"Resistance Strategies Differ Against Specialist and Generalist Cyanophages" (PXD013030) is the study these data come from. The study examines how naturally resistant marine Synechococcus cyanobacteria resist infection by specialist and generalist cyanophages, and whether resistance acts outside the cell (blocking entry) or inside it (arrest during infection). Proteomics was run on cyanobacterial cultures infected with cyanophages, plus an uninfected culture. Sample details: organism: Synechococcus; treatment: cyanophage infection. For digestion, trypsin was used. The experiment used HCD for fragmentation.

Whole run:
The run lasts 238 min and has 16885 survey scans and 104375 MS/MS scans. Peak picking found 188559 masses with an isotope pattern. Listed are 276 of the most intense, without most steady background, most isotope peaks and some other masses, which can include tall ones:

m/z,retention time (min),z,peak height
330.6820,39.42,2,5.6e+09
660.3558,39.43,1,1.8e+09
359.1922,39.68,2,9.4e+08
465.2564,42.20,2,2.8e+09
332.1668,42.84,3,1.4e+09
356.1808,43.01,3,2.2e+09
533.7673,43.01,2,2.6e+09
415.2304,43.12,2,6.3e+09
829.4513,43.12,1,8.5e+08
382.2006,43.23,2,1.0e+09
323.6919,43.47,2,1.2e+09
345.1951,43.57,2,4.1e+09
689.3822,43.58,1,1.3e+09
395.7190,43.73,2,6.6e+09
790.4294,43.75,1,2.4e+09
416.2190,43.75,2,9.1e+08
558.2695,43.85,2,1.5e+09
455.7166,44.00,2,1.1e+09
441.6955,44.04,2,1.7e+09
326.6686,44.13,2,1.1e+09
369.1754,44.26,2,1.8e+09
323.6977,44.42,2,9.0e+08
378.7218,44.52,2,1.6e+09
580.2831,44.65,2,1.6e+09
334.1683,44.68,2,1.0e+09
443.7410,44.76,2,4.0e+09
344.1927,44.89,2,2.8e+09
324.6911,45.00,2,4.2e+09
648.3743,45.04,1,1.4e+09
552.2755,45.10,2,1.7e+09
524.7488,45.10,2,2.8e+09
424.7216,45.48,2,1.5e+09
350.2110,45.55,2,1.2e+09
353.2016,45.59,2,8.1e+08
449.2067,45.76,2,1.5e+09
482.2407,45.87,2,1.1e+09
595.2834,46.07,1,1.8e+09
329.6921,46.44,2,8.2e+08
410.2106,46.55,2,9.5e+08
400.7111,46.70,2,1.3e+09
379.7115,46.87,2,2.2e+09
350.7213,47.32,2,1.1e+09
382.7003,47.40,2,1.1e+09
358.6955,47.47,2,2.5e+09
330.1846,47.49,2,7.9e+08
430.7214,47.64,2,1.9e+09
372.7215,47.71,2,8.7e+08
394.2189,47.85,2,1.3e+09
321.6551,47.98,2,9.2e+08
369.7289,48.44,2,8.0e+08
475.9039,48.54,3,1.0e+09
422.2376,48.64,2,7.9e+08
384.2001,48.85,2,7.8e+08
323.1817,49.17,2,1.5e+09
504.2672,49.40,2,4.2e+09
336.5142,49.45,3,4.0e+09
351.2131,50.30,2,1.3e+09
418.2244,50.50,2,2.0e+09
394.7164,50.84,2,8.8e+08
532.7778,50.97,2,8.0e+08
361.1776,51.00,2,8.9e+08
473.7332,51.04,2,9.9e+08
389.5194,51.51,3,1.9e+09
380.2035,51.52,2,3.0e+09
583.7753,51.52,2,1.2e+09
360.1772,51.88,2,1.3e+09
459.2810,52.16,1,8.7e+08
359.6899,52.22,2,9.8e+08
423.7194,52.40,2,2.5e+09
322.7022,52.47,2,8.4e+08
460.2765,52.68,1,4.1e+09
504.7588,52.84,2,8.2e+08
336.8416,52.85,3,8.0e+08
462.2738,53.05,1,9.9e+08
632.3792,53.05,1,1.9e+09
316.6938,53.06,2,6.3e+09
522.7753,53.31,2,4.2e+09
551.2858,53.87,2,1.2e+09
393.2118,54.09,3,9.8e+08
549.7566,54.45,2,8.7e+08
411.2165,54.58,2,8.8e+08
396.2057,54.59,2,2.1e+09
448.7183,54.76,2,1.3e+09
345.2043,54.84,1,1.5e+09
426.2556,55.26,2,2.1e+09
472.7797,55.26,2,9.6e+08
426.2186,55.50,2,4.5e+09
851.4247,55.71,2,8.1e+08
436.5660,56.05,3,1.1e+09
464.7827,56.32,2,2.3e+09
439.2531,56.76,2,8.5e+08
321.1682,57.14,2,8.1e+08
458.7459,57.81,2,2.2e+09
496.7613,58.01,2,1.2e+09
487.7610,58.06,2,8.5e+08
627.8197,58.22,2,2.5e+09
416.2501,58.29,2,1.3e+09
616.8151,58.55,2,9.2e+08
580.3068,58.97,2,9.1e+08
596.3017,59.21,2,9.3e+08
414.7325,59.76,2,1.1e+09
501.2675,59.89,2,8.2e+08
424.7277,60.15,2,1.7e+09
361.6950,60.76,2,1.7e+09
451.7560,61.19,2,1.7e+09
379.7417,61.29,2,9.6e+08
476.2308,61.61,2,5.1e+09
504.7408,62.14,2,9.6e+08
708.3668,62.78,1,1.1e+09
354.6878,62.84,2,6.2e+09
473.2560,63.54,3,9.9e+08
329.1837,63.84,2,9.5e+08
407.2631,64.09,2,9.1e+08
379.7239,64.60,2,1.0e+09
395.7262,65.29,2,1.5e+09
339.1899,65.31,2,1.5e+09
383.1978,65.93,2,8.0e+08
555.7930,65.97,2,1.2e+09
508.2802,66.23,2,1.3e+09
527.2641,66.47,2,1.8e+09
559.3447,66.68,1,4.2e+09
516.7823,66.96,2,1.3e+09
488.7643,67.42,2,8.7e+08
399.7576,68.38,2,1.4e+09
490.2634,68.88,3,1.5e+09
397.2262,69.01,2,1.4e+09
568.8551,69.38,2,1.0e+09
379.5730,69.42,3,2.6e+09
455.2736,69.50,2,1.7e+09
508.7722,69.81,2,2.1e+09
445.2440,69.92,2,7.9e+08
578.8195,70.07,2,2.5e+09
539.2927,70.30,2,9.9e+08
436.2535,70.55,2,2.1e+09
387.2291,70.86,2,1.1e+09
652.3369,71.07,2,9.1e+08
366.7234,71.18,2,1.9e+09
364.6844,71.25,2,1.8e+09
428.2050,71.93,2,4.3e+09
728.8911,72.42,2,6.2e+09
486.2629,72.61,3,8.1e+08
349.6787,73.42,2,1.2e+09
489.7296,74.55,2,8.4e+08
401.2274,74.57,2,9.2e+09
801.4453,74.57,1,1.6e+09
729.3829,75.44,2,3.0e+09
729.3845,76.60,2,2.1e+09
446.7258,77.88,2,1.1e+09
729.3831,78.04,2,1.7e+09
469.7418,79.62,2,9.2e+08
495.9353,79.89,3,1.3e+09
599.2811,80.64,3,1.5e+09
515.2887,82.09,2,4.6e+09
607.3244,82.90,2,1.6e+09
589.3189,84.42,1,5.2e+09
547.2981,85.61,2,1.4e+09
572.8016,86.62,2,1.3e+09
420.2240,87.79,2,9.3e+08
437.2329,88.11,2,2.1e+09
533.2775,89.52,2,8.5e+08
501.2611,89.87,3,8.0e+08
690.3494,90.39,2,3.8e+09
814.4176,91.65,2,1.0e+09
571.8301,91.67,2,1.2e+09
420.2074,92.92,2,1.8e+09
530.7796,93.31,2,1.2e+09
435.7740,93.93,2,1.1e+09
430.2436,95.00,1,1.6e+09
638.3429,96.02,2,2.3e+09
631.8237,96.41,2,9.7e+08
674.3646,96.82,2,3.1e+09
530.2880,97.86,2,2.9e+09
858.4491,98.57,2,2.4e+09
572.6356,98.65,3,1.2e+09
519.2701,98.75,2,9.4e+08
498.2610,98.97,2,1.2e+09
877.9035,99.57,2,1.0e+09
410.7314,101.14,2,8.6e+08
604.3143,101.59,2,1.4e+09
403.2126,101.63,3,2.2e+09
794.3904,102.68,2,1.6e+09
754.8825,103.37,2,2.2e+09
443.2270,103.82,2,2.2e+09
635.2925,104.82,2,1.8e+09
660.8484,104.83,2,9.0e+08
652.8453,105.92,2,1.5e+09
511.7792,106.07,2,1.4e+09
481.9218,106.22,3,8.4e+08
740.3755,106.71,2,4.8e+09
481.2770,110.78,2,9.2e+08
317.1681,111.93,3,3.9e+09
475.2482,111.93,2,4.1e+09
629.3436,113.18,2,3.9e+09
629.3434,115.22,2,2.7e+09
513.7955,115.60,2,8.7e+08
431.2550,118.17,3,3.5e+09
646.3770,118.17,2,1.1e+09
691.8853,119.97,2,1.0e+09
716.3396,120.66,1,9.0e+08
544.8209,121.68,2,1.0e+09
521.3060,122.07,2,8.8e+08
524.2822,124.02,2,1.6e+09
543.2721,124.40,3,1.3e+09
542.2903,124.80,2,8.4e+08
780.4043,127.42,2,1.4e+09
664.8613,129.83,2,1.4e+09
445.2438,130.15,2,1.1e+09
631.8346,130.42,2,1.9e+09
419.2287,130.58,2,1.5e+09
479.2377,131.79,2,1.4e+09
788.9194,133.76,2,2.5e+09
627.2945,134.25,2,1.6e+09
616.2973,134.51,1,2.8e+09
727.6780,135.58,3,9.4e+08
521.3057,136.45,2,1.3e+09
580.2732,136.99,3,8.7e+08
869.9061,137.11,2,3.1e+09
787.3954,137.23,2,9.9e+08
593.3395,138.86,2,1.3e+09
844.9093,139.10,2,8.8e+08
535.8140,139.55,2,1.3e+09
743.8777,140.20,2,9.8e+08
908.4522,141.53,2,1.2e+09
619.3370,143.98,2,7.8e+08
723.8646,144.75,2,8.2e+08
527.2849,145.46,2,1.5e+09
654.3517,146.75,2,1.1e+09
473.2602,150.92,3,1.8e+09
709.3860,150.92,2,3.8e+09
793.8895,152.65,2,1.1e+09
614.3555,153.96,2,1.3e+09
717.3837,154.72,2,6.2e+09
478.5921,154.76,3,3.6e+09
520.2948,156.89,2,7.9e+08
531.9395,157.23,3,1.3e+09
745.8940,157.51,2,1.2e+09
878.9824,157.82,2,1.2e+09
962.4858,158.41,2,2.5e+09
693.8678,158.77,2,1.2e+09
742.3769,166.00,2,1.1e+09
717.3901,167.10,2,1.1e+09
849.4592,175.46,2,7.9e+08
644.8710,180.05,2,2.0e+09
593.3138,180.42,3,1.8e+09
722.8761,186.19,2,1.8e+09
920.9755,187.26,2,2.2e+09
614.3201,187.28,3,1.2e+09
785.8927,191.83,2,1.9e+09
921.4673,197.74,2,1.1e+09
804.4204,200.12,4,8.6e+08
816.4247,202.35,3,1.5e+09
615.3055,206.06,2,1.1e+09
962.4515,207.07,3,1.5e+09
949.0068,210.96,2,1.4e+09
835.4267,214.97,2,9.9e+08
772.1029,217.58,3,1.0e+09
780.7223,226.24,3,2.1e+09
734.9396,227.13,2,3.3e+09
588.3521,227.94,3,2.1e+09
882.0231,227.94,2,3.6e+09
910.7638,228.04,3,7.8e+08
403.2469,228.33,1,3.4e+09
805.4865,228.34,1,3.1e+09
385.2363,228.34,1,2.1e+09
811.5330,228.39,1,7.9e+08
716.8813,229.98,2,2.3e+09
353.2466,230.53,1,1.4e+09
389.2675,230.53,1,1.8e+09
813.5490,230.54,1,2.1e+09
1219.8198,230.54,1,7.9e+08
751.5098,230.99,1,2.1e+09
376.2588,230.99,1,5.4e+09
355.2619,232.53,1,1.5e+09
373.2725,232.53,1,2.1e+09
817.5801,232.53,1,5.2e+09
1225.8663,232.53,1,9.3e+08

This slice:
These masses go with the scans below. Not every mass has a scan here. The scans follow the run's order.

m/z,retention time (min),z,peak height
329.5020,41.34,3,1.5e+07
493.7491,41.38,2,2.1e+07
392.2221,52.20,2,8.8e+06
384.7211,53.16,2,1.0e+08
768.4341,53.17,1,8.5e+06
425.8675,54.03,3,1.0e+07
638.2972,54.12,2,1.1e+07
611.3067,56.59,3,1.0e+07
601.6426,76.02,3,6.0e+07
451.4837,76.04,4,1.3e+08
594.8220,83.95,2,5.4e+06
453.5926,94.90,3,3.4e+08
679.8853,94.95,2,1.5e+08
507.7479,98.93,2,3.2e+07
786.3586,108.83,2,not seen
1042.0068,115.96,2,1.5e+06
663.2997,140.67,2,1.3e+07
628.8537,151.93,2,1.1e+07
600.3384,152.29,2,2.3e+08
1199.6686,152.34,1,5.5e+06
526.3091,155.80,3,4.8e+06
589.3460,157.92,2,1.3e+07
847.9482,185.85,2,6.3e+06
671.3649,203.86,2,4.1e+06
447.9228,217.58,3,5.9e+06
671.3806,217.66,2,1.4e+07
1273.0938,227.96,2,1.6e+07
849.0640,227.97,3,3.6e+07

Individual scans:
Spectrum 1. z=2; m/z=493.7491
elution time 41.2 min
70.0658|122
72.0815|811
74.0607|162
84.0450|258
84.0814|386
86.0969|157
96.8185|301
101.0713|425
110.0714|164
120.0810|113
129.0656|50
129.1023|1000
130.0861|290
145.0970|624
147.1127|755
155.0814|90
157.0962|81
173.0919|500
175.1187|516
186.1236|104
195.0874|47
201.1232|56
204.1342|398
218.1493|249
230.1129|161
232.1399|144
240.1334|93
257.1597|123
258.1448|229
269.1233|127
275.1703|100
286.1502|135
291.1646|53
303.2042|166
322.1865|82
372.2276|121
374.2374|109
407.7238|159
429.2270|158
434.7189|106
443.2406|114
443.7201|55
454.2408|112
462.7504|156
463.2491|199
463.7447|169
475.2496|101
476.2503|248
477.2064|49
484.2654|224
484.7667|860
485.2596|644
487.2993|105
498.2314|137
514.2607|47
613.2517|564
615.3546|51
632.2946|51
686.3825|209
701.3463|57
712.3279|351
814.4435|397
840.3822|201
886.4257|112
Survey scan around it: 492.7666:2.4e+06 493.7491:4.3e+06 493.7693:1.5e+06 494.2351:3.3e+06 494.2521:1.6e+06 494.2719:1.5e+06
Peaks accounted for:
129.1023: y1-H2O
72.0815: Imm-V
147.1127: y1
613.2517: b5
101.0713: Imm-Q
84.0814: Imm-K-NH3
712.3279: b6
130.0861: y1-NH3
84.0450: Imm-E-H2O
258.1448: y2-NH3
840.3822: b7
429.2270: y7 2+
498.2314: b4
286.1502: b2
269.1233: b2-NH3
257.1597: y2-H2O
70.0658: Imm-P
374.2374: y3
275.1703: y2
701.3463: y6
Possible sequences: {"ERPDDVQK": 0.99}

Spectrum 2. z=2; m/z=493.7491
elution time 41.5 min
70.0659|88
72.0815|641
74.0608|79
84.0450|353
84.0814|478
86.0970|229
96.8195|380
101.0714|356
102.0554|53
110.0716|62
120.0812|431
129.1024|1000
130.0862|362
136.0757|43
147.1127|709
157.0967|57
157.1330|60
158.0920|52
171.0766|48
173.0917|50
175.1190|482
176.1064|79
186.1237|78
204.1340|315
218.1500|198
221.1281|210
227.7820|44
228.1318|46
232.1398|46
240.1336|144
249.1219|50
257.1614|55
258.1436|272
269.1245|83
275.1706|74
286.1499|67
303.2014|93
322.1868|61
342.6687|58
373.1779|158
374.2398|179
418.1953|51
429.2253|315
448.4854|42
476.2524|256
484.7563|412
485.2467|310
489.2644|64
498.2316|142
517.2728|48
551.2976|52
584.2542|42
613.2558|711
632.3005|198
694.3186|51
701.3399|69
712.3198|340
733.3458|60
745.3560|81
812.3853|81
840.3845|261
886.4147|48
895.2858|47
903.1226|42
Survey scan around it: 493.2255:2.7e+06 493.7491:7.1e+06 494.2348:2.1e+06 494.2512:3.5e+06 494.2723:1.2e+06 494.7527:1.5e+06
The same precursor as scan 1 and at about the same time. The peaks in common include scan 1's b5, b6, b7, y1, y2, y3, y6 and y7 2+.
Peaks accounted for:
129.1024: y1-H2O
613.2558: b5
147.1127: y1
72.0815: Imm-V
84.0814: Imm-K-NH3
130.0862: y1-NH3
101.0714: Imm-Q
84.0450: Imm-E-H2O
712.3198: b6
429.2253: y7 2+
258.1436: y2-NH3
840.3845: b7
374.2398: y3
498.2316: b4
70.0659: Imm-P
269.1245: b2-NH3
812.3853: a7
275.1706: y2
701.3399: y6
286.1499: b2
489.2644: y4
257.1614: y2-H2O
102.0554: a1
694.3186: b6-H2O
Possible sequences: {"ERPDDVQK": 0.99}

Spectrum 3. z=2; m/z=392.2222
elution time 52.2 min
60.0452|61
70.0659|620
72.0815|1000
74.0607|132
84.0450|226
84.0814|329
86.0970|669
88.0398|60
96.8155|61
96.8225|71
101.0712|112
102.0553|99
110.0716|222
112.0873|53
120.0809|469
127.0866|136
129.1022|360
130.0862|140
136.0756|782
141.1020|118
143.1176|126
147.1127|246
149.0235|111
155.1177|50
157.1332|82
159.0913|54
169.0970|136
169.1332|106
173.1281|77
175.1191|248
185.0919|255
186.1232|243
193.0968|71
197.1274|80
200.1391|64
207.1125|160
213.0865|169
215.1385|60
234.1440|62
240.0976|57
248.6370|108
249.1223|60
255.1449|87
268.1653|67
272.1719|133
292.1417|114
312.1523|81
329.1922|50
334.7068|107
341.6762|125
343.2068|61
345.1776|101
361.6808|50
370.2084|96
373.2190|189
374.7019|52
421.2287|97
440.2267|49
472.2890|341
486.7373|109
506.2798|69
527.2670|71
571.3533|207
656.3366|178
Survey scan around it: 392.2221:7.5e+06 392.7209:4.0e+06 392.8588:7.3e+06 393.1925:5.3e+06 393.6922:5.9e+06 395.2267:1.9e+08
Peaks accounted for:
72.0815: Imm-V
70.0659: Imm-P
472.2890: y4
185.0919: a2
175.1191: y1
571.3533: y5
373.2190: y3
213.0865: b2
272.1719: y2
74.0607: Imm-T
334.7068: y6 2+
255.1449: y2-NH3
312.1523: b3
88.0398: a1
112.0873: Imm-R-NH3
Possible sequences: {"DPVVTPR": 0.99}

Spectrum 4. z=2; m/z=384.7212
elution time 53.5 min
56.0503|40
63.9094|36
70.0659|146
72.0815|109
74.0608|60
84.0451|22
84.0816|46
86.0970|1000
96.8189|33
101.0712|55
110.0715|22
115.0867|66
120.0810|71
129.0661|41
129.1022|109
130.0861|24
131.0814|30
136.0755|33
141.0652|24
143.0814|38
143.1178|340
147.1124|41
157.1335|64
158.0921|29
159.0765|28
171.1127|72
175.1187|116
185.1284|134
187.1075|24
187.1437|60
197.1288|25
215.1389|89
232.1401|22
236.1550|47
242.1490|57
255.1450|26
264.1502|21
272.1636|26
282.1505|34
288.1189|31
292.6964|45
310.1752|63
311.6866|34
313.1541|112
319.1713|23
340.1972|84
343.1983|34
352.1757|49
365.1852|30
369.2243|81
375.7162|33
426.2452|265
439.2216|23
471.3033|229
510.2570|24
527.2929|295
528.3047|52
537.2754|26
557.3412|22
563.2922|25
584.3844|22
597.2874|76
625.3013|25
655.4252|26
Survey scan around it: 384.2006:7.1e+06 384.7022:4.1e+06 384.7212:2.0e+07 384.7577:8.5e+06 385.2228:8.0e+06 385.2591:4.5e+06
Peaks accounted for:
86.0970: Imm-L/I
143.1178: int GL-CO
527.2929: y5
426.2452: y4
70.0659: Imm-P
175.1187: y1
215.1389: int LT
340.1972: y7-H2O 2+
369.2243: y3
171.1127: int GL
74.0608: Imm-T
187.1437: int LT-CO
242.1490: b3
101.0712: a2
129.0661: b2
343.1983: b4
311.6866: y6-H2O 2+
375.7162: precursor-H2O 2+
131.0814: int TG-CO
158.0921: y1-NH3
159.0765: int TG
255.1450: y2-NH3
197.1288: int LT-H2O
141.0652: int TG-H2O
264.1502: y5 2+
Possible sequences: {"AGLTGPPR": 0.98}

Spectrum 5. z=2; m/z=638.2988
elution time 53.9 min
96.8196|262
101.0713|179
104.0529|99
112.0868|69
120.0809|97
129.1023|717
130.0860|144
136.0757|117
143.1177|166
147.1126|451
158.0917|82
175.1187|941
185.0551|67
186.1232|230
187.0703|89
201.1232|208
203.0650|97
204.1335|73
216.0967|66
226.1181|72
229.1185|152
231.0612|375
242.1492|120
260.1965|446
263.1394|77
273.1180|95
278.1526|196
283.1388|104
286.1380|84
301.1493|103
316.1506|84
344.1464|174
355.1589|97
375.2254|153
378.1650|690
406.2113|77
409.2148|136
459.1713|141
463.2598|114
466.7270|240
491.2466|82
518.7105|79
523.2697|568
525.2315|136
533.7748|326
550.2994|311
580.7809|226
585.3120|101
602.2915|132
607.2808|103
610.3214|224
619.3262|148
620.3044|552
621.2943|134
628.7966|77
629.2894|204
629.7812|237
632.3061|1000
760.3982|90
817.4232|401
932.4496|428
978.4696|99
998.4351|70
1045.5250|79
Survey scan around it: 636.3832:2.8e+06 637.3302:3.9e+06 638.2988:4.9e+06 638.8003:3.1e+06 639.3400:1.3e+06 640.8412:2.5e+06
Peaks accounted for:
632.3061: y5
129.1023: y1-H2O
523.2697: y9 2+
147.1126: y1
932.4496: y8
817.4232: y7
231.0612: b2
466.7270: y8 2+
629.7812: precursor-NH3 2+
186.1232: int GK
580.7809: y10 2+
201.1232: int DL-CO
629.2894: precursor-H2O 2+
278.1526: y2
101.0713: Imm-Q
344.1464: b3
229.1185: int DL
130.0860: y1-NH3
459.1713: b4
409.2148: y7 2+
301.1493: int DGK
104.0529: Imm-M
355.1589: int PEQ
203.0650: a2
760.3982: y6
286.1380: int LDG
316.1506: a3
1045.5250: y9
406.2113: y3
998.4351: b9
Possible sequences: {"DDLDGKPEQMK": 0.99}

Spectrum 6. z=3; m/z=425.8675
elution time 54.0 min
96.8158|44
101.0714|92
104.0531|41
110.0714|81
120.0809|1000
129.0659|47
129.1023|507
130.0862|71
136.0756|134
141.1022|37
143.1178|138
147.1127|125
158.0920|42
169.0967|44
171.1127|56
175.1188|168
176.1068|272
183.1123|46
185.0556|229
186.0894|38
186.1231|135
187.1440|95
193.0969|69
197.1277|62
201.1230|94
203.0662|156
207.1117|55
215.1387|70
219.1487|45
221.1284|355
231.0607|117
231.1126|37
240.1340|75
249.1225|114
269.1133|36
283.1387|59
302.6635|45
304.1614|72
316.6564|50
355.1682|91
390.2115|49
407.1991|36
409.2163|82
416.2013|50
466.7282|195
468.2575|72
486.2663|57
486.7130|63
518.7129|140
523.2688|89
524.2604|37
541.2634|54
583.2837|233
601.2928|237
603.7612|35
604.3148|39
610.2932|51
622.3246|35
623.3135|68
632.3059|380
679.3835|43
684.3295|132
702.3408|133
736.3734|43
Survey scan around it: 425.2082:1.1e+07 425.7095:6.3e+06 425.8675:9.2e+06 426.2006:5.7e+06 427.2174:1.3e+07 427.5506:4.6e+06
Same neutral mass as scan 5, in a different charge state and at about the same time. Recurring here: that scan's b2, y1, y5, y7 2+, y8 2+ and y9 2+.
Peaks accounted for:
129.1023: y1-H2O
632.3059: y5
466.7282: y8 2+
203.0662: a2
147.1127: y1
231.0607: b2
101.0714: Imm-Q
523.2688: y9 2+
409.2163: y7 2+
130.0862: y1-NH3
316.6564: y5 2+
104.0531: Imm-M
Possible sequences: {"DDLDGKPEQMK": 0.99}

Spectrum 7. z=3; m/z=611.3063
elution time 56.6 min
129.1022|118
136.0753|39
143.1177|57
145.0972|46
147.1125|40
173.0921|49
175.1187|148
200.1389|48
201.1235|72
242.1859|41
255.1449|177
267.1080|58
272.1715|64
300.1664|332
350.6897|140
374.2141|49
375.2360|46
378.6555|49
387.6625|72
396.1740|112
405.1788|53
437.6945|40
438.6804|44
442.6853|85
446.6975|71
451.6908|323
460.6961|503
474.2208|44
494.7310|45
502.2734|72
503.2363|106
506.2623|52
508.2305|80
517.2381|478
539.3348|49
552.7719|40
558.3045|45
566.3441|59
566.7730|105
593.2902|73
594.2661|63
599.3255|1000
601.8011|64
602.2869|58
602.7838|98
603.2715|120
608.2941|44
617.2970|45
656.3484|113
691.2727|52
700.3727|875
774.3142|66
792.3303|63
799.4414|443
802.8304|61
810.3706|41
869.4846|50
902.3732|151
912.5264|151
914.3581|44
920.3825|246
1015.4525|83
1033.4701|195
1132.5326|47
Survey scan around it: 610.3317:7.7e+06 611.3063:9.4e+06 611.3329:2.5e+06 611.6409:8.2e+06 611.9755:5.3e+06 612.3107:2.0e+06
Peaks accounted for:
599.3255: y5
700.3727: y6
460.6961: b8 2+
517.2381: b9 2+
799.4414: y7
300.1664: y5 2+
451.6908: b8-H2O 2+
920.3825: b8
1033.4701: b9
902.3732: b8-H2O
912.5264: y8
175.1187: y1
350.6897: y6 2+
566.7730: b10 2+
1015.4525: b9-H2O
508.2305: b9-H2O 2+
387.6625: b7-H2O 2+
201.1235: int VT
502.2734: y4
774.3142: b7-H2O
792.3303: b7
267.1080: b2
691.2727: b6
374.2141: y3
1132.5326: b10
617.2970: b11 2+
608.2941: b11-H2O 2+
Possible sequences: {"EHTHGETQLVTPQQAR": 0.99}

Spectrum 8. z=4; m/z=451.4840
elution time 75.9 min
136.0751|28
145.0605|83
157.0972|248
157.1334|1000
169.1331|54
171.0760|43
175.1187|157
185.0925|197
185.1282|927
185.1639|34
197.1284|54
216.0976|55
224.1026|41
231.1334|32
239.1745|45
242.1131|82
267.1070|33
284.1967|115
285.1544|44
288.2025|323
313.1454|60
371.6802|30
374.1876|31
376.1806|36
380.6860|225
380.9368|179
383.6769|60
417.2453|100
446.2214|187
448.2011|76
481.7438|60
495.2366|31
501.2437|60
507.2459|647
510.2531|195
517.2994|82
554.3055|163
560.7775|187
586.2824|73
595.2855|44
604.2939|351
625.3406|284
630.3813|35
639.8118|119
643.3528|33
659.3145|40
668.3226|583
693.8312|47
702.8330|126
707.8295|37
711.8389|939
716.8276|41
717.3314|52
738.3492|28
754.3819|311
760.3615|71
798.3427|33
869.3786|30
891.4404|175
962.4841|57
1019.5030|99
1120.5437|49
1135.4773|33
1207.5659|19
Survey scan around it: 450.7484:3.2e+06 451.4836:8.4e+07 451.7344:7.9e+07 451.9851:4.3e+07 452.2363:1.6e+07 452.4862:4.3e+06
Peaks accounted for:
157.1334: a2
711.8389: y14 2+
185.1282: b2
507.2459: y15 3+
668.3226: y13 2+
604.2939: y11 2+
288.2025: y2
754.3819: y6
625.3406: y5
157.0972: int PS-CO
380.6860: y15 4+
185.0925: int PS
510.2531: y9 2+
560.7775: y10 2+
446.2214: y7 2+
380.9368: y15 4+ M+1
891.4404: y7
554.3055: y4
175.1187: y1
702.8330: y14-H2O 2+
639.8118: y12 2+
284.1967: b3
417.2453: y3
1019.5030: y9
145.0605: int SG
242.1131: int PSG
760.3615: y15 2+
501.2437: y9-H2O 2+
481.7438: y8 2+
962.4841: y8
216.0976: int SGA
197.1284: int VP
169.1331: int VP-CO
1120.5437: y10
595.2855: y11-H2O 2+
224.1026: int PSG-H2O
659.3145: y13-H2O 2+
267.1070: int HE
374.1876: y10 3+
Possible sequences: {"AIVPSGASTGAHEAHELR": 0.99}

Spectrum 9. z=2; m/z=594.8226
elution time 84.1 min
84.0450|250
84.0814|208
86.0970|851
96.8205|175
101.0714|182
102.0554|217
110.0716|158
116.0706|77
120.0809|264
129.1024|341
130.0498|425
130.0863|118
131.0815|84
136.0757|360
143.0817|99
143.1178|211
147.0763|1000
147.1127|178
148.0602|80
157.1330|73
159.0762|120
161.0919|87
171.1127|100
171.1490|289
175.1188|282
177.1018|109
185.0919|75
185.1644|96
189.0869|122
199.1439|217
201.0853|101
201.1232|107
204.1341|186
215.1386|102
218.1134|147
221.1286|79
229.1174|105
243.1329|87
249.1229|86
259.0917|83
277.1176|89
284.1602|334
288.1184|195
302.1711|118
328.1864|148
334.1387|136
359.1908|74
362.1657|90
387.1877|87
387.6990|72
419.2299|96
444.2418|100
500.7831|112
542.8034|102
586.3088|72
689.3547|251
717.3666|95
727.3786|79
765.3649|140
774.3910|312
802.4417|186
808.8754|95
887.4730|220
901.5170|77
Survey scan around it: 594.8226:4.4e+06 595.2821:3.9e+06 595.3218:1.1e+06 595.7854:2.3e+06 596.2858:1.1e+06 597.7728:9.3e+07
Peaks accounted for:
86.0970: Imm-L/I
129.1024: y1-H2O
284.1602: b3-H2O
774.3910: y7
120.0809: Imm-F
84.0450: Imm-Q-NH3
887.4730: y8
84.0814: Imm-K-NH3
204.1341: y2
101.0714: Imm-Q
147.1127: y1
110.0716: Imm-H
189.0869: b2
302.1711: b3
130.0863: y1-NH3
500.7831: y9 2+
444.2418: y8 2+
717.3666: y6
161.0919: a2
359.1908: y6 2+
387.6990: y7 2+
586.3088: precursor-NH3 2+
Possible sequences: {"STLLGHQTFGK": 0.99}

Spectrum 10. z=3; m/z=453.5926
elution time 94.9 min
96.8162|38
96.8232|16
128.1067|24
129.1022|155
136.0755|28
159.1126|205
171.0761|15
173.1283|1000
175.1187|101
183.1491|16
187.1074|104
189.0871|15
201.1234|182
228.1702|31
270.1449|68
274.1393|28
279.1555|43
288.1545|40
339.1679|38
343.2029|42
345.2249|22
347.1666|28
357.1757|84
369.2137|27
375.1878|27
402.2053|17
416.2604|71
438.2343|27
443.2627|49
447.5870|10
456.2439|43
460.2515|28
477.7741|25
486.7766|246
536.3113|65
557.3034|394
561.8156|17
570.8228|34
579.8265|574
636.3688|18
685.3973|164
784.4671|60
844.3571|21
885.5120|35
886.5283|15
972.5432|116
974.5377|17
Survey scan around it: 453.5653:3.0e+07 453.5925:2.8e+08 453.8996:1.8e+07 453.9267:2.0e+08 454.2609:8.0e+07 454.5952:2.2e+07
Peaks accounted for:
173.1283: a2
579.8265: y11 2+
557.3034: y5
486.7766: y9 2+
159.1126: int SV-CO
201.1234: b2
685.3973: y6
972.5432: y9
187.1074: int SV
175.1187: y1
270.1449: b3-H2O
536.3113: y10 2+
784.4671: y7
443.2627: y8 2+
279.1555: y5 2+
456.2439: b5-H2O
343.2029: y6 2+
288.1545: b3
885.5120: y8
570.8228: y11-H2O 2+
228.1702: int VK
274.1393: int SVS
347.1666: y3
460.2515: y4
369.2137: b4-H2O
375.1878: int SVST
477.7741: y9-H2O 2+
636.3688: y12 2+
189.0871: int ST
171.0761: int ST-H2O
447.5870: precursor-H2O 3+
Possible sequences: {"SLSVSTVKPLGDR": 0.99}

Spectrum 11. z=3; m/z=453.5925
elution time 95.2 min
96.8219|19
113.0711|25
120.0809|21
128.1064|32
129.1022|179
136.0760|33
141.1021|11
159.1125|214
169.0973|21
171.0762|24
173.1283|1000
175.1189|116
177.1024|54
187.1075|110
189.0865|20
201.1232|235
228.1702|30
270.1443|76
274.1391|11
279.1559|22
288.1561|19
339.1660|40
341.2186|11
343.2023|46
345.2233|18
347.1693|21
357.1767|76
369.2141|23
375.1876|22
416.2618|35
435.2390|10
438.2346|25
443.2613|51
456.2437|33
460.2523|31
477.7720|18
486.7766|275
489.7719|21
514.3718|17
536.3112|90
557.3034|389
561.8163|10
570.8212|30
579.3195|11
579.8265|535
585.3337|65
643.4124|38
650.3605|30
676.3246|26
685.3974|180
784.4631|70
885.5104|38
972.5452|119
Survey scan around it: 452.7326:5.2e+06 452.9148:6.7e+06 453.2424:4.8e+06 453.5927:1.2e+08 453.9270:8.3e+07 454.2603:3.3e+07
Same precursor as scan 10 and at about the same time. The peaks in common include that scan's y6 2+, y7, y8, y8 2+, y9, y9 2+, y10 2+ and y11 2+.
Peaks accounted for:
173.1283: a2
579.8265: y11 2+
557.3034: y5
486.7766: y9 2+
201.1232: b2
159.1125: int SV-CO
685.3974: y6
972.5452: y9
175.1189: y1
187.1075: int SV
536.3112: y10 2+
270.1443: b3-H2O
784.4631: y7
443.2613: y8 2+
343.2023: y6 2+
885.5104: y8
456.2437: b5-H2O
460.2523: y4
570.8212: y11-H2O 2+
228.1702: int VK
171.0762: int ST-H2O
369.2141: b4-H2O
279.1559: y5 2+
375.1876: int SVST
169.0973: int SV-H2O
347.1693: y3
189.0865: int ST
288.1561: b3
477.7720: y9-H2O 2+
274.1391: int SVS
Possible sequences: {"SLSVSTVKPLGDR": 0.99}

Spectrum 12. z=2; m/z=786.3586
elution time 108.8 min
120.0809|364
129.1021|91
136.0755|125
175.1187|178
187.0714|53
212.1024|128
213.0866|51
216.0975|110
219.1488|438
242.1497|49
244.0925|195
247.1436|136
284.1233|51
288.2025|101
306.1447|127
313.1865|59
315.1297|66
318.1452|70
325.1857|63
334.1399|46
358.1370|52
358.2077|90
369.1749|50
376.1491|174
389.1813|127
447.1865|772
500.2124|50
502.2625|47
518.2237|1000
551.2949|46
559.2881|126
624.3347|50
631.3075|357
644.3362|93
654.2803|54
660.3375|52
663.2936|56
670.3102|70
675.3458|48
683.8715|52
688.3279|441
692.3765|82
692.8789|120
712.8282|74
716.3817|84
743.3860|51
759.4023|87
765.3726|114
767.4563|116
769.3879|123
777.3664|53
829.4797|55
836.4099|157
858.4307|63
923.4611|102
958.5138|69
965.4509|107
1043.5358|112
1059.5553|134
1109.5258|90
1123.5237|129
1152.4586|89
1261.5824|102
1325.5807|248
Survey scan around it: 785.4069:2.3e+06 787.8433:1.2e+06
Peaks accounted for:
219.1488: a2
120.0809: Imm-F
1325.5807: y12
175.1187: y1
836.4099: y7
247.1436: b2
1123.5237: y10
765.3726: y6
965.4509: y8
1261.5824: y12-CH4SO
288.2025: y2
712.8282: y13 2+
318.1452: int M[Oxidation]AV
663.2936: y12 2+
Possible sequences: {"FVN[Deamidated]SGTEAC[Carbamidomethyl]M[Oxidation]AVLR": 0.98}

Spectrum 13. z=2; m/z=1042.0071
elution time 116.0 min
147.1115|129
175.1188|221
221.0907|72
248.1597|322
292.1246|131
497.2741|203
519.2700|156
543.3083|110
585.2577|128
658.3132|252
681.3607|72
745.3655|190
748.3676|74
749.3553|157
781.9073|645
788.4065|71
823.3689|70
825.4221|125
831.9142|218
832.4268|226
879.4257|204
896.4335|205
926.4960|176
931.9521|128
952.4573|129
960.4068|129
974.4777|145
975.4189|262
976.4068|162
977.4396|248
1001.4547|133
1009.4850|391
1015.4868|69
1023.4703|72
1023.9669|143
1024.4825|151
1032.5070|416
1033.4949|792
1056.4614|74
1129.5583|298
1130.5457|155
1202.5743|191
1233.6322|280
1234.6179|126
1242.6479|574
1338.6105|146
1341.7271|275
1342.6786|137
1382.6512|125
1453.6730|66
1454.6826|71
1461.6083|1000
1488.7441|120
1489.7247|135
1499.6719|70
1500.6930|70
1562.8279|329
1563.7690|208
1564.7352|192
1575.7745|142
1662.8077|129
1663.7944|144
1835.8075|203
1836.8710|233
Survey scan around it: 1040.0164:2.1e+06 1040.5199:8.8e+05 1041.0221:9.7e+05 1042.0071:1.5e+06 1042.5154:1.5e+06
Peaks accounted for:
1033.4949: precursor-NH3 2+
1242.6479: y11
248.1597: y2
1129.5583: y10
1341.7271: y12
831.9142: y15 2+
896.4335: y16 2+
1835.8075: b17
1564.7352: b14
745.3655: y7
519.2700: y5
1338.6105: b12
1575.7745: y14
292.1246: b3
1662.8077: y15
147.1115: y1
931.9521: y17 2+
1488.7441: y13
221.0907: b2
788.4065: y14 2+
823.3689: b8-H2O
Possible sequences: {"GYAESSFVLNNRPEAAETK": 0.99}

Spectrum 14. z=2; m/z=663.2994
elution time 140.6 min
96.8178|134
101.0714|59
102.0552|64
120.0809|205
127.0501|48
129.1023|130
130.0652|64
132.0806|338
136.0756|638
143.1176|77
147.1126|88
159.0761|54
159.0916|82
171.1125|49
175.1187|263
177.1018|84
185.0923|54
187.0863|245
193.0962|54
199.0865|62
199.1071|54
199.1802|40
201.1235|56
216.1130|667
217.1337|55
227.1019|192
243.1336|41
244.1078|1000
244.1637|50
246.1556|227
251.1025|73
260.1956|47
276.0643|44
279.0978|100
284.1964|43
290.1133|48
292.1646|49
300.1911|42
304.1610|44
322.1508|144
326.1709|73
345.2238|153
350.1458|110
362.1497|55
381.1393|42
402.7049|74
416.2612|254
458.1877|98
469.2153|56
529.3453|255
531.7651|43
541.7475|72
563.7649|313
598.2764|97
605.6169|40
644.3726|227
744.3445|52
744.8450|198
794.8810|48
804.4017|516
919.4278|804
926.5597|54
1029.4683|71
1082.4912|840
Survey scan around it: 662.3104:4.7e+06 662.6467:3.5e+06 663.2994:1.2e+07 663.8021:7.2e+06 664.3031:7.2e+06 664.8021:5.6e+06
Peaks accounted for:
244.1078: b2
1082.4912: y9
919.4278: y8
216.1130: a2
136.0756: Imm-Y
804.4017: y7
175.1187: y1
529.3453: y5
416.2612: y4
246.1556: y2
644.3726: y6
345.2238: y3
279.0978: int YD
159.0916: Imm-W
143.1176: int AV-CO
402.7049: y7 2+
251.1025: int YD-CO
541.7475: y9 2+
171.1125: int AV
276.0643: int DC[Carbamidomethyl]
284.1964: int LAV
Possible sequences: {"GWYDC[Carbamidomethyl]DLAVAR": 0.99}

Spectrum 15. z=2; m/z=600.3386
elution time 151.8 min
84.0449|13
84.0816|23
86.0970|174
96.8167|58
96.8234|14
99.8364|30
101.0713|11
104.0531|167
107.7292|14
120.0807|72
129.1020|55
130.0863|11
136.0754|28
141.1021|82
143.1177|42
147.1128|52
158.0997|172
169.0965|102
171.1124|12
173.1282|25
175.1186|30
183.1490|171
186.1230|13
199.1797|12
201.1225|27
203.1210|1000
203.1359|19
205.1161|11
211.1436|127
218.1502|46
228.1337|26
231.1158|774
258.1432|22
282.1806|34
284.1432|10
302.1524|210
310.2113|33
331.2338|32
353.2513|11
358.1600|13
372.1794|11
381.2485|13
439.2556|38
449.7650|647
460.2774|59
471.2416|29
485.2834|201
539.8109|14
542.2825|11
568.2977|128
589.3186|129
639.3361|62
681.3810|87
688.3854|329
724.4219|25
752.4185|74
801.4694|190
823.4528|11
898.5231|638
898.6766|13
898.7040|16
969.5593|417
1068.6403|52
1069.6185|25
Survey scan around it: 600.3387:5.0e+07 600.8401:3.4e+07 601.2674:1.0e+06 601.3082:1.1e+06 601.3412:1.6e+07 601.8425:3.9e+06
Peaks accounted for:
203.1210: a2
231.1158: b2
449.7650: y8 2+
898.5231: y8
969.5593: y9
688.3854: y6
302.1524: b3
485.2834: y9 2+
801.4694: y7
86.0970: Imm-L/I
183.1490: int PI-CO
104.0531: Imm-M
589.3186: y5
568.2977: int PIVEE
211.1436: int PI
169.0965: int AP
681.3810: int PIVEEI
141.1021: int AP-CO
460.2774: y4
129.1020: y1-H2O
147.1128: y1
218.1502: y2
143.1177: int VA-CO
439.2556: int PIVE
282.1806: int API
310.2113: int PIV
331.2338: y3
471.2416: int IVEE
201.1225: y2-NH3
84.0816: Imm-K-NH3
84.0449: Imm-E-H2O
381.2485: int VAPI
358.1600: int VEE
171.1124: int VA
130.0863: y1-NH3
284.1432: b3-H2O
Possible sequences: {"MVAPIVEEIAK": 0.99}

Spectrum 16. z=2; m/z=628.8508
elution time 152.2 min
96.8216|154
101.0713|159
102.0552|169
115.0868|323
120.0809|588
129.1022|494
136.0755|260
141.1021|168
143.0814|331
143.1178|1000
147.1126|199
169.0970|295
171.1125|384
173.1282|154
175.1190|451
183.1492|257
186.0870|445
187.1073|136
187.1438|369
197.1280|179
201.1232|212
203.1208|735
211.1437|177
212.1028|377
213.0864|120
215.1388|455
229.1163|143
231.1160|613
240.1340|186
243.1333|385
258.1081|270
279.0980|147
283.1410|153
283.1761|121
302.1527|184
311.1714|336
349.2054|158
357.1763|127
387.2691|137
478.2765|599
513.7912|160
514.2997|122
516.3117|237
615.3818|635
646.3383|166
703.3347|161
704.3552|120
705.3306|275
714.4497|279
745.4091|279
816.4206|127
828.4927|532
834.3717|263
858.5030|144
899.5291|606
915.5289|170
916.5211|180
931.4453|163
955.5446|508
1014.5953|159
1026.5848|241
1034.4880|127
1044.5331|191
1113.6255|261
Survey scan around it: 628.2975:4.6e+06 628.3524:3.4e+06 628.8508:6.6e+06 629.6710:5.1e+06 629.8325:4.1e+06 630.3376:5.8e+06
Peaks accounted for:
203.1208: a2
231.1160: b2
478.2765: y8 2+
955.5446: y8
129.1022: y1-H2O
745.4091: y6
1026.5848: y9
201.1232: y2-NH3
147.1126: y1
302.1527: b3
102.0552: Imm-E
646.3383: y5
513.7912: y9 2+
Possible sequences: {"MVAPIVEE[Carbamidomethyl]IAK": 0.40, "MVAPIVE[Carbamidomethyl]EIAK": 0.30}
The fragments leave the site open.

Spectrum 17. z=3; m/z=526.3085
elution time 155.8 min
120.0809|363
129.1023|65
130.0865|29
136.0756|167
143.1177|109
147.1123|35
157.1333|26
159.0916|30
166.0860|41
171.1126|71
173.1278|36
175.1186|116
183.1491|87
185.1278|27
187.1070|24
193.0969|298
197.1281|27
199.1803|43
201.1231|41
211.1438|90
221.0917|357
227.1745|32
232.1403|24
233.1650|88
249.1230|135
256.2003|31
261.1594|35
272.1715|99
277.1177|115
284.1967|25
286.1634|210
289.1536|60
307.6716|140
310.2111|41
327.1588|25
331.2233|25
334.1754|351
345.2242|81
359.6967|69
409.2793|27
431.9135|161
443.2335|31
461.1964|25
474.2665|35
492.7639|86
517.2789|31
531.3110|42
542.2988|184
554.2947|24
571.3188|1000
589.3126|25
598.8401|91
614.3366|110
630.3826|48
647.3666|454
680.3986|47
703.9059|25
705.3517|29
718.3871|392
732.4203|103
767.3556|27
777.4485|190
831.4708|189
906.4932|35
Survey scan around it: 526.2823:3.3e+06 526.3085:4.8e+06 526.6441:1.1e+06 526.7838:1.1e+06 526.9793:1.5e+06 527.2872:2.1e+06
Peaks accounted for:
647.3666: y12 2+
542.2988: y10 2+
431.9135: y12 3+
307.6716: y5 2+
175.1186: y1
614.3366: y5
143.1177: a2
732.4203: y14 2+
598.8401: y11 2+
492.7639: y9 2+
171.1126: b2
310.2111: int PLV
256.2003: a3
443.2335: y8 2+
409.2793: int PLVV
331.2233: y2
284.1967: b3
703.9059: y13 2+
Possible sequences: {"LGLPLVVVGDGPERR": 0.99}
Likely interfering peptide: FEFVAEAIK, charge 2, m/z 527.28; its peaks: y1 147.1123, b2 277.1177, y5 531.3110, y6 630.3826, y7 777.4485, y8 906.4932

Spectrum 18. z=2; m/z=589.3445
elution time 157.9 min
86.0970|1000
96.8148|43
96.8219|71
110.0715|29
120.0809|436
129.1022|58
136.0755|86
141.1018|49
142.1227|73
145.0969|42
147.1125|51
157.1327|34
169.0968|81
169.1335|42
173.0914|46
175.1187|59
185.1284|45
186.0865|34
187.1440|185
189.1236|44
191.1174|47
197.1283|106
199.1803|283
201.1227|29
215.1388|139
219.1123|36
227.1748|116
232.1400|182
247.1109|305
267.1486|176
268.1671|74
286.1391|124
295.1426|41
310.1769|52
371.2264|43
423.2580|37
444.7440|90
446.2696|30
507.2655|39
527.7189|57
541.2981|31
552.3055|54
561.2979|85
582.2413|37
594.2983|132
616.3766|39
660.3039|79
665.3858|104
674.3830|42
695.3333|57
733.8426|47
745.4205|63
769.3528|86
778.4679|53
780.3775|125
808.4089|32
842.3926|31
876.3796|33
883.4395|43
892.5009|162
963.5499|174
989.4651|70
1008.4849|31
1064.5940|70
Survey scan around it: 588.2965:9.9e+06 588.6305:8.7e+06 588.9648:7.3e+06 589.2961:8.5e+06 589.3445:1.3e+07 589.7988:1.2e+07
Peaks accounted for:
86.0970: Imm-L/I
187.1440: a2
963.5499: y8
892.5009: y7
215.1388: b2
197.1283: b2-H2O
665.3858: y5
136.0755: Imm-Y
268.1671: b3-H2O
1064.5940: y9
129.1022: y1-H2O
552.3055: y4
778.4679: y6
310.1769: y2
147.1125: y1
423.2580: y3
Possible sequences: {"LTANLIELYK": 0.99}
Likely interfering peptide: LGDLWSFQGR, charge 2, m/z 589.80; its peaks: y1 175.1187, y2 232.1400, b3 286.1391, y4 507.2655, y5 594.2983, y6 780.3775, y8 1008.4849

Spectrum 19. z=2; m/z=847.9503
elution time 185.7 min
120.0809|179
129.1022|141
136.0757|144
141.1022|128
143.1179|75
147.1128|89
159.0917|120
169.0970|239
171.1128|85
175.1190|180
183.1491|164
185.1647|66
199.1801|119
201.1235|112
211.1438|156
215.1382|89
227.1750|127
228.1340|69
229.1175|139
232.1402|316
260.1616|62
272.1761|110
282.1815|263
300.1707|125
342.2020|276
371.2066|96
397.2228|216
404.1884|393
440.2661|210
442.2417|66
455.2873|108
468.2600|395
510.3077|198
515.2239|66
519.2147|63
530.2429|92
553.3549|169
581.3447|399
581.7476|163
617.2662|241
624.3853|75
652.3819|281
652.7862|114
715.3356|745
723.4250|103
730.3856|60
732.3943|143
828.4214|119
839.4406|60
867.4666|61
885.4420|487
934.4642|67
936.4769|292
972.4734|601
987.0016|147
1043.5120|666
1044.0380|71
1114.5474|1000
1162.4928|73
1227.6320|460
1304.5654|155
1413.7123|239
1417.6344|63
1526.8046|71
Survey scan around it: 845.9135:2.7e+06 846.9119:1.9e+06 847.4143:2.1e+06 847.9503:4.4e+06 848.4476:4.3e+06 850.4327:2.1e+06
Peaks accounted for:
1114.5474: y12
715.3356: y7
1043.5120: y11
972.4734: y10
885.4420: y9
1227.6320: y13
581.3447: b5
468.2600: b4
404.1884: y4
232.1402: y2
652.3819: b6
282.1815: b3
1413.7123: y14
169.0970: b2
397.2228: int PIW
440.2661: a4
510.3077: int PIWL
175.1190: y1
183.1491: int PI-CO
211.1438: int PI
141.1022: a2
300.1707: int IW
159.0917: Imm-W
828.4214: y8
272.1761: int IW-CO
723.4250: b7
371.2066: int WLA
171.1128: int GL
624.3853: a6
143.1179: int GL-CO
1526.8046: y15
442.2417: int WLAA
519.2147: y5
867.4666: b9
839.4406: precursor-NH3 2+
Possible sequences: {"APIWLAASGLPVDGDGR": 0.99}

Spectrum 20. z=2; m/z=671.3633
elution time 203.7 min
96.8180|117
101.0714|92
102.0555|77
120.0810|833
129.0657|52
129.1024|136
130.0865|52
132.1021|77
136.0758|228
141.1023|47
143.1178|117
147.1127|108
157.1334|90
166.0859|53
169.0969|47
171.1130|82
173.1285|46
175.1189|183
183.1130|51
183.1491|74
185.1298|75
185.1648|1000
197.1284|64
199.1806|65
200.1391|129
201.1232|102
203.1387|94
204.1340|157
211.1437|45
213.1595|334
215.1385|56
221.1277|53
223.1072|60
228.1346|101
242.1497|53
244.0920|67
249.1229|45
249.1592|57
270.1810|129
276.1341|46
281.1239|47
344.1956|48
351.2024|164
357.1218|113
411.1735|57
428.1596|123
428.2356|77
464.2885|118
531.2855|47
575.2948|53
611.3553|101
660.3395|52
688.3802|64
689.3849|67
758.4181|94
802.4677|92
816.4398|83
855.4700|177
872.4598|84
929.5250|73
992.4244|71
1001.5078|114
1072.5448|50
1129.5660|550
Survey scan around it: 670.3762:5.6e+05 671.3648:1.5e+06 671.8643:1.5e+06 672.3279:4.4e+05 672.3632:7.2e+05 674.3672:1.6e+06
Peaks accounted for:
185.1648: a2
120.0810: Imm-F
1129.5660: y10
213.1595: b2
351.2024: y3
204.1340: y2
129.1024: y1-H2O
270.1810: b3
464.2885: y4
1001.5078: y8
147.1127: y1
228.1346: int VGA
611.3553: y5
758.4181: y6
101.0714: int GA-CO
872.4598: y7
102.0555: Imm-E
244.0920: int EN
129.0657: int GA
130.0865: y1-NH3
1072.5448: y9
Possible sequences: {"LVGAENFFLFGK": 0.99}

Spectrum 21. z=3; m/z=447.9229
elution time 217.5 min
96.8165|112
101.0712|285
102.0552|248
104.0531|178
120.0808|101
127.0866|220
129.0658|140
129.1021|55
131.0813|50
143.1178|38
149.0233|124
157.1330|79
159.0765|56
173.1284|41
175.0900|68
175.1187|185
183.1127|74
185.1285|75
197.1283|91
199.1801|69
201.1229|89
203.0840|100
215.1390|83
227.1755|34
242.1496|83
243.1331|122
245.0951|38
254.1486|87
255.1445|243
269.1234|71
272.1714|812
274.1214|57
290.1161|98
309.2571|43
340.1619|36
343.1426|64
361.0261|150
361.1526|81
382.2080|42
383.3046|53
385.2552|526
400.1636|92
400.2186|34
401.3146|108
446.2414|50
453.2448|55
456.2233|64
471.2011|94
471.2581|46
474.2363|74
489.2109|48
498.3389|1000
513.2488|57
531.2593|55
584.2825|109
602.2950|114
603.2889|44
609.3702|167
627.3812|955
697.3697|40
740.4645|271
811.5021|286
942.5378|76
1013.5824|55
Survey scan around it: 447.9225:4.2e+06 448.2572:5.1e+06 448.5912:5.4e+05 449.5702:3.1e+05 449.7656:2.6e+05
Peaks accounted for:
498.3389: y4
627.3812: y5
272.1714: y2
385.2552: y3
811.5021: y7
101.0712: a2
740.4645: y6
102.0552: Imm-E
255.1445: y2-NH3
175.1187: y1
104.0531: Imm-M
609.3702: y5-H2O
129.0658: b2
243.1331: int LE
602.2950: b7
584.2825: b7-H2O
203.0840: int AM
290.1161: int SAM
201.1229: int LS
242.1496: b3
215.1390: int LE-CO
361.1526: int SAMA
157.1330: int AL-CO
942.5378: y8
185.1285: int AL
183.1127: int LS-H2O
199.1801: int LL-CO
175.0900: int AM-CO
513.2488: b6-H2O
274.1214: int AMA
159.0765: int SA
1013.5824: y9
531.2593: b6
131.0813: int SA-CO
382.2080: b5-H2O
173.1284: int LS-CO
697.3697: b8-H2O
400.2186: b5
227.1755: int LL
Possible sequences: {"GALSAMALELLPR": 0.99}

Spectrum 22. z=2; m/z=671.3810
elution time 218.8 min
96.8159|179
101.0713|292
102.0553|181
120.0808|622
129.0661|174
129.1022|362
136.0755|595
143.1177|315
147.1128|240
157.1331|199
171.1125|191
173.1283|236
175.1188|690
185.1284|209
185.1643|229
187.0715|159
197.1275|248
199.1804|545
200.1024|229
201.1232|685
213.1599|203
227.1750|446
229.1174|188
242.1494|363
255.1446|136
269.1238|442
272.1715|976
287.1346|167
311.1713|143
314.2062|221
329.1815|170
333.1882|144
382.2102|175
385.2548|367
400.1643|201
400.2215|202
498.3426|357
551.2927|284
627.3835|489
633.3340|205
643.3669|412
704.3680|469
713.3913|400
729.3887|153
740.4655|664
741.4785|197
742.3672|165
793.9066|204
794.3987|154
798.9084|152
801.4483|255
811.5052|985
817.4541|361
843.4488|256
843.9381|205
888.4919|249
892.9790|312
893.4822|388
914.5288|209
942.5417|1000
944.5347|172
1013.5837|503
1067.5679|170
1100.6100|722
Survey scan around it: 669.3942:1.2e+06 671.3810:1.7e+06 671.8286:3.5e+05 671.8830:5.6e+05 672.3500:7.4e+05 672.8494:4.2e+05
The same neutral mass as scan 21, in a different charge state. The peaks in common include that scan's y2, y3, y4, y5, y6, y7, y8 and y9.
Peaks accounted for:
942.5417: y8
811.5052: y7
272.1715: y2
1100.6100: y10
175.1188: y1
740.4655: y6
1013.5837: y9
627.3835: y5
385.2548: y3
242.1494: b3
498.3426: y4
101.0713: a2
400.2215: b5
102.0553: Imm-E
382.2102: b5-H2O
129.0661: b2
329.1815: b4
311.1713: b4-H2O
255.1446: y2-NH3
Possible sequences: {"GALSAMALELLPR": 0.99}

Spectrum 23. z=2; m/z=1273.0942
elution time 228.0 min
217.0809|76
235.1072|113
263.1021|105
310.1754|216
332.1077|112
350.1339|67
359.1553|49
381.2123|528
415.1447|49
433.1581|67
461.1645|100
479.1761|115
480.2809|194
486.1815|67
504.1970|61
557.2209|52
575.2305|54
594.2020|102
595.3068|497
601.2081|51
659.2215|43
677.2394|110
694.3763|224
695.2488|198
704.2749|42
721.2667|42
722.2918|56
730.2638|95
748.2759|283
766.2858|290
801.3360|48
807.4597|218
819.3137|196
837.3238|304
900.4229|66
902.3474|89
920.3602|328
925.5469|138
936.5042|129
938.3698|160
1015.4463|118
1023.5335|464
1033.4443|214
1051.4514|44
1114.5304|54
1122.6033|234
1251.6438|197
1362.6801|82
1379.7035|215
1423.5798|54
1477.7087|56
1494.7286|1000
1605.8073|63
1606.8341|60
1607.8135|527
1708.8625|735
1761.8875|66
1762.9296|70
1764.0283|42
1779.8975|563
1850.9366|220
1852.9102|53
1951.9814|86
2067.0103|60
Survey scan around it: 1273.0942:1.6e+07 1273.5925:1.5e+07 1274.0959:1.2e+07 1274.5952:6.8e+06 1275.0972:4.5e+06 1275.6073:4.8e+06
Peaks accounted for:
1494.7286: y13
1708.8625: y15
1779.8975: y16
381.2123: y3
1607.8135: y14
595.3068: y5
1023.5335: y9
920.3602: b9-H2O
837.3238: b8
766.2858: b7
748.2759: b7-H2O
1122.6033: y10
694.3763: y6
1850.9366: y17
807.4597: y7
310.1754: y2
1379.7035: y12
1033.4443: b10-H2O
695.2488: b6
1251.6438: y11
819.3137: b8-H2O
480.2809: y4
938.3698: b9
936.5042: y8
479.1761: b4
235.1072: a2
332.1077: int SED
677.2394: b6-H2O
263.1021: b2
594.2020: b5
461.1645: b4-H2O
1951.9814: y18
1362.6801: y12-NH3
217.0809: int SE
433.1581: int SEDT
350.1339: b3
1761.8875: y16-H2O
2067.0103: y19
1477.7087: y13-NH3
1423.5798: b13
359.1553: int DTAA
1051.4514: b10
Possible sequences: {"DFSEDTAATIDQEVSELVDVAYK": 0.99}

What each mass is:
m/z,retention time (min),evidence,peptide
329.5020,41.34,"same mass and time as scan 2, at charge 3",ERPDDVQK
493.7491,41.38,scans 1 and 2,ERPDDVQK
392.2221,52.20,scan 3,DPVVTPR
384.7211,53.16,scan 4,AGLTGPPR
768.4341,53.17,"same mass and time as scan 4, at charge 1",AGLTGPPR
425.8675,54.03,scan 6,DDLDGKPEQMK
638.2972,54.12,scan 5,DDLDGKPEQMK
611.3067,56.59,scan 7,EHTHGETQLVTPQQAR
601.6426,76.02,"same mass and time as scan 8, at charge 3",AIVPSGASTGAHEAHELR
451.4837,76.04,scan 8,AIVPSGASTGAHEAHELR
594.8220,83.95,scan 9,STLLGHQTFGK
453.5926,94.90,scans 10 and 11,SLSVSTVKPLGDR
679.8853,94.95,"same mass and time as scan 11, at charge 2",SLSVSTVKPLGDR
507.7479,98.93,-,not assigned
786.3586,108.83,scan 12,FVN[Deamidated]SGTEAC[Carbamidomethyl]M[Oxidation]AVLR
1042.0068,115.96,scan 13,GYAESSFVLNNRPEAAETK
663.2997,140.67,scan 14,GWYDC[Carbamidomethyl]DLAVAR
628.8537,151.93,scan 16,MVAPIVEE[Carbamidomethyl]IAK (only a guess)
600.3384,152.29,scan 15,MVAPIVEEIAK
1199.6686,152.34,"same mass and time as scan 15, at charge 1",MVAPIVEEIAK
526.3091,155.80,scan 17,LGLPLVVVGDGPERR
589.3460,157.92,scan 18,LTANLIELYK
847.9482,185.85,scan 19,APIWLAASGLPVDGDGR
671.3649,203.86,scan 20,LVGAENFFLFGK
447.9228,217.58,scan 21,GALSAMALELLPR
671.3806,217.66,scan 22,GALSAMALELLPR
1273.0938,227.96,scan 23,DFSEDTAATIDQEVSELVDVAYK
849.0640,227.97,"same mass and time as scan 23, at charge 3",DFSEDTAATIDQEVSELVDVAYK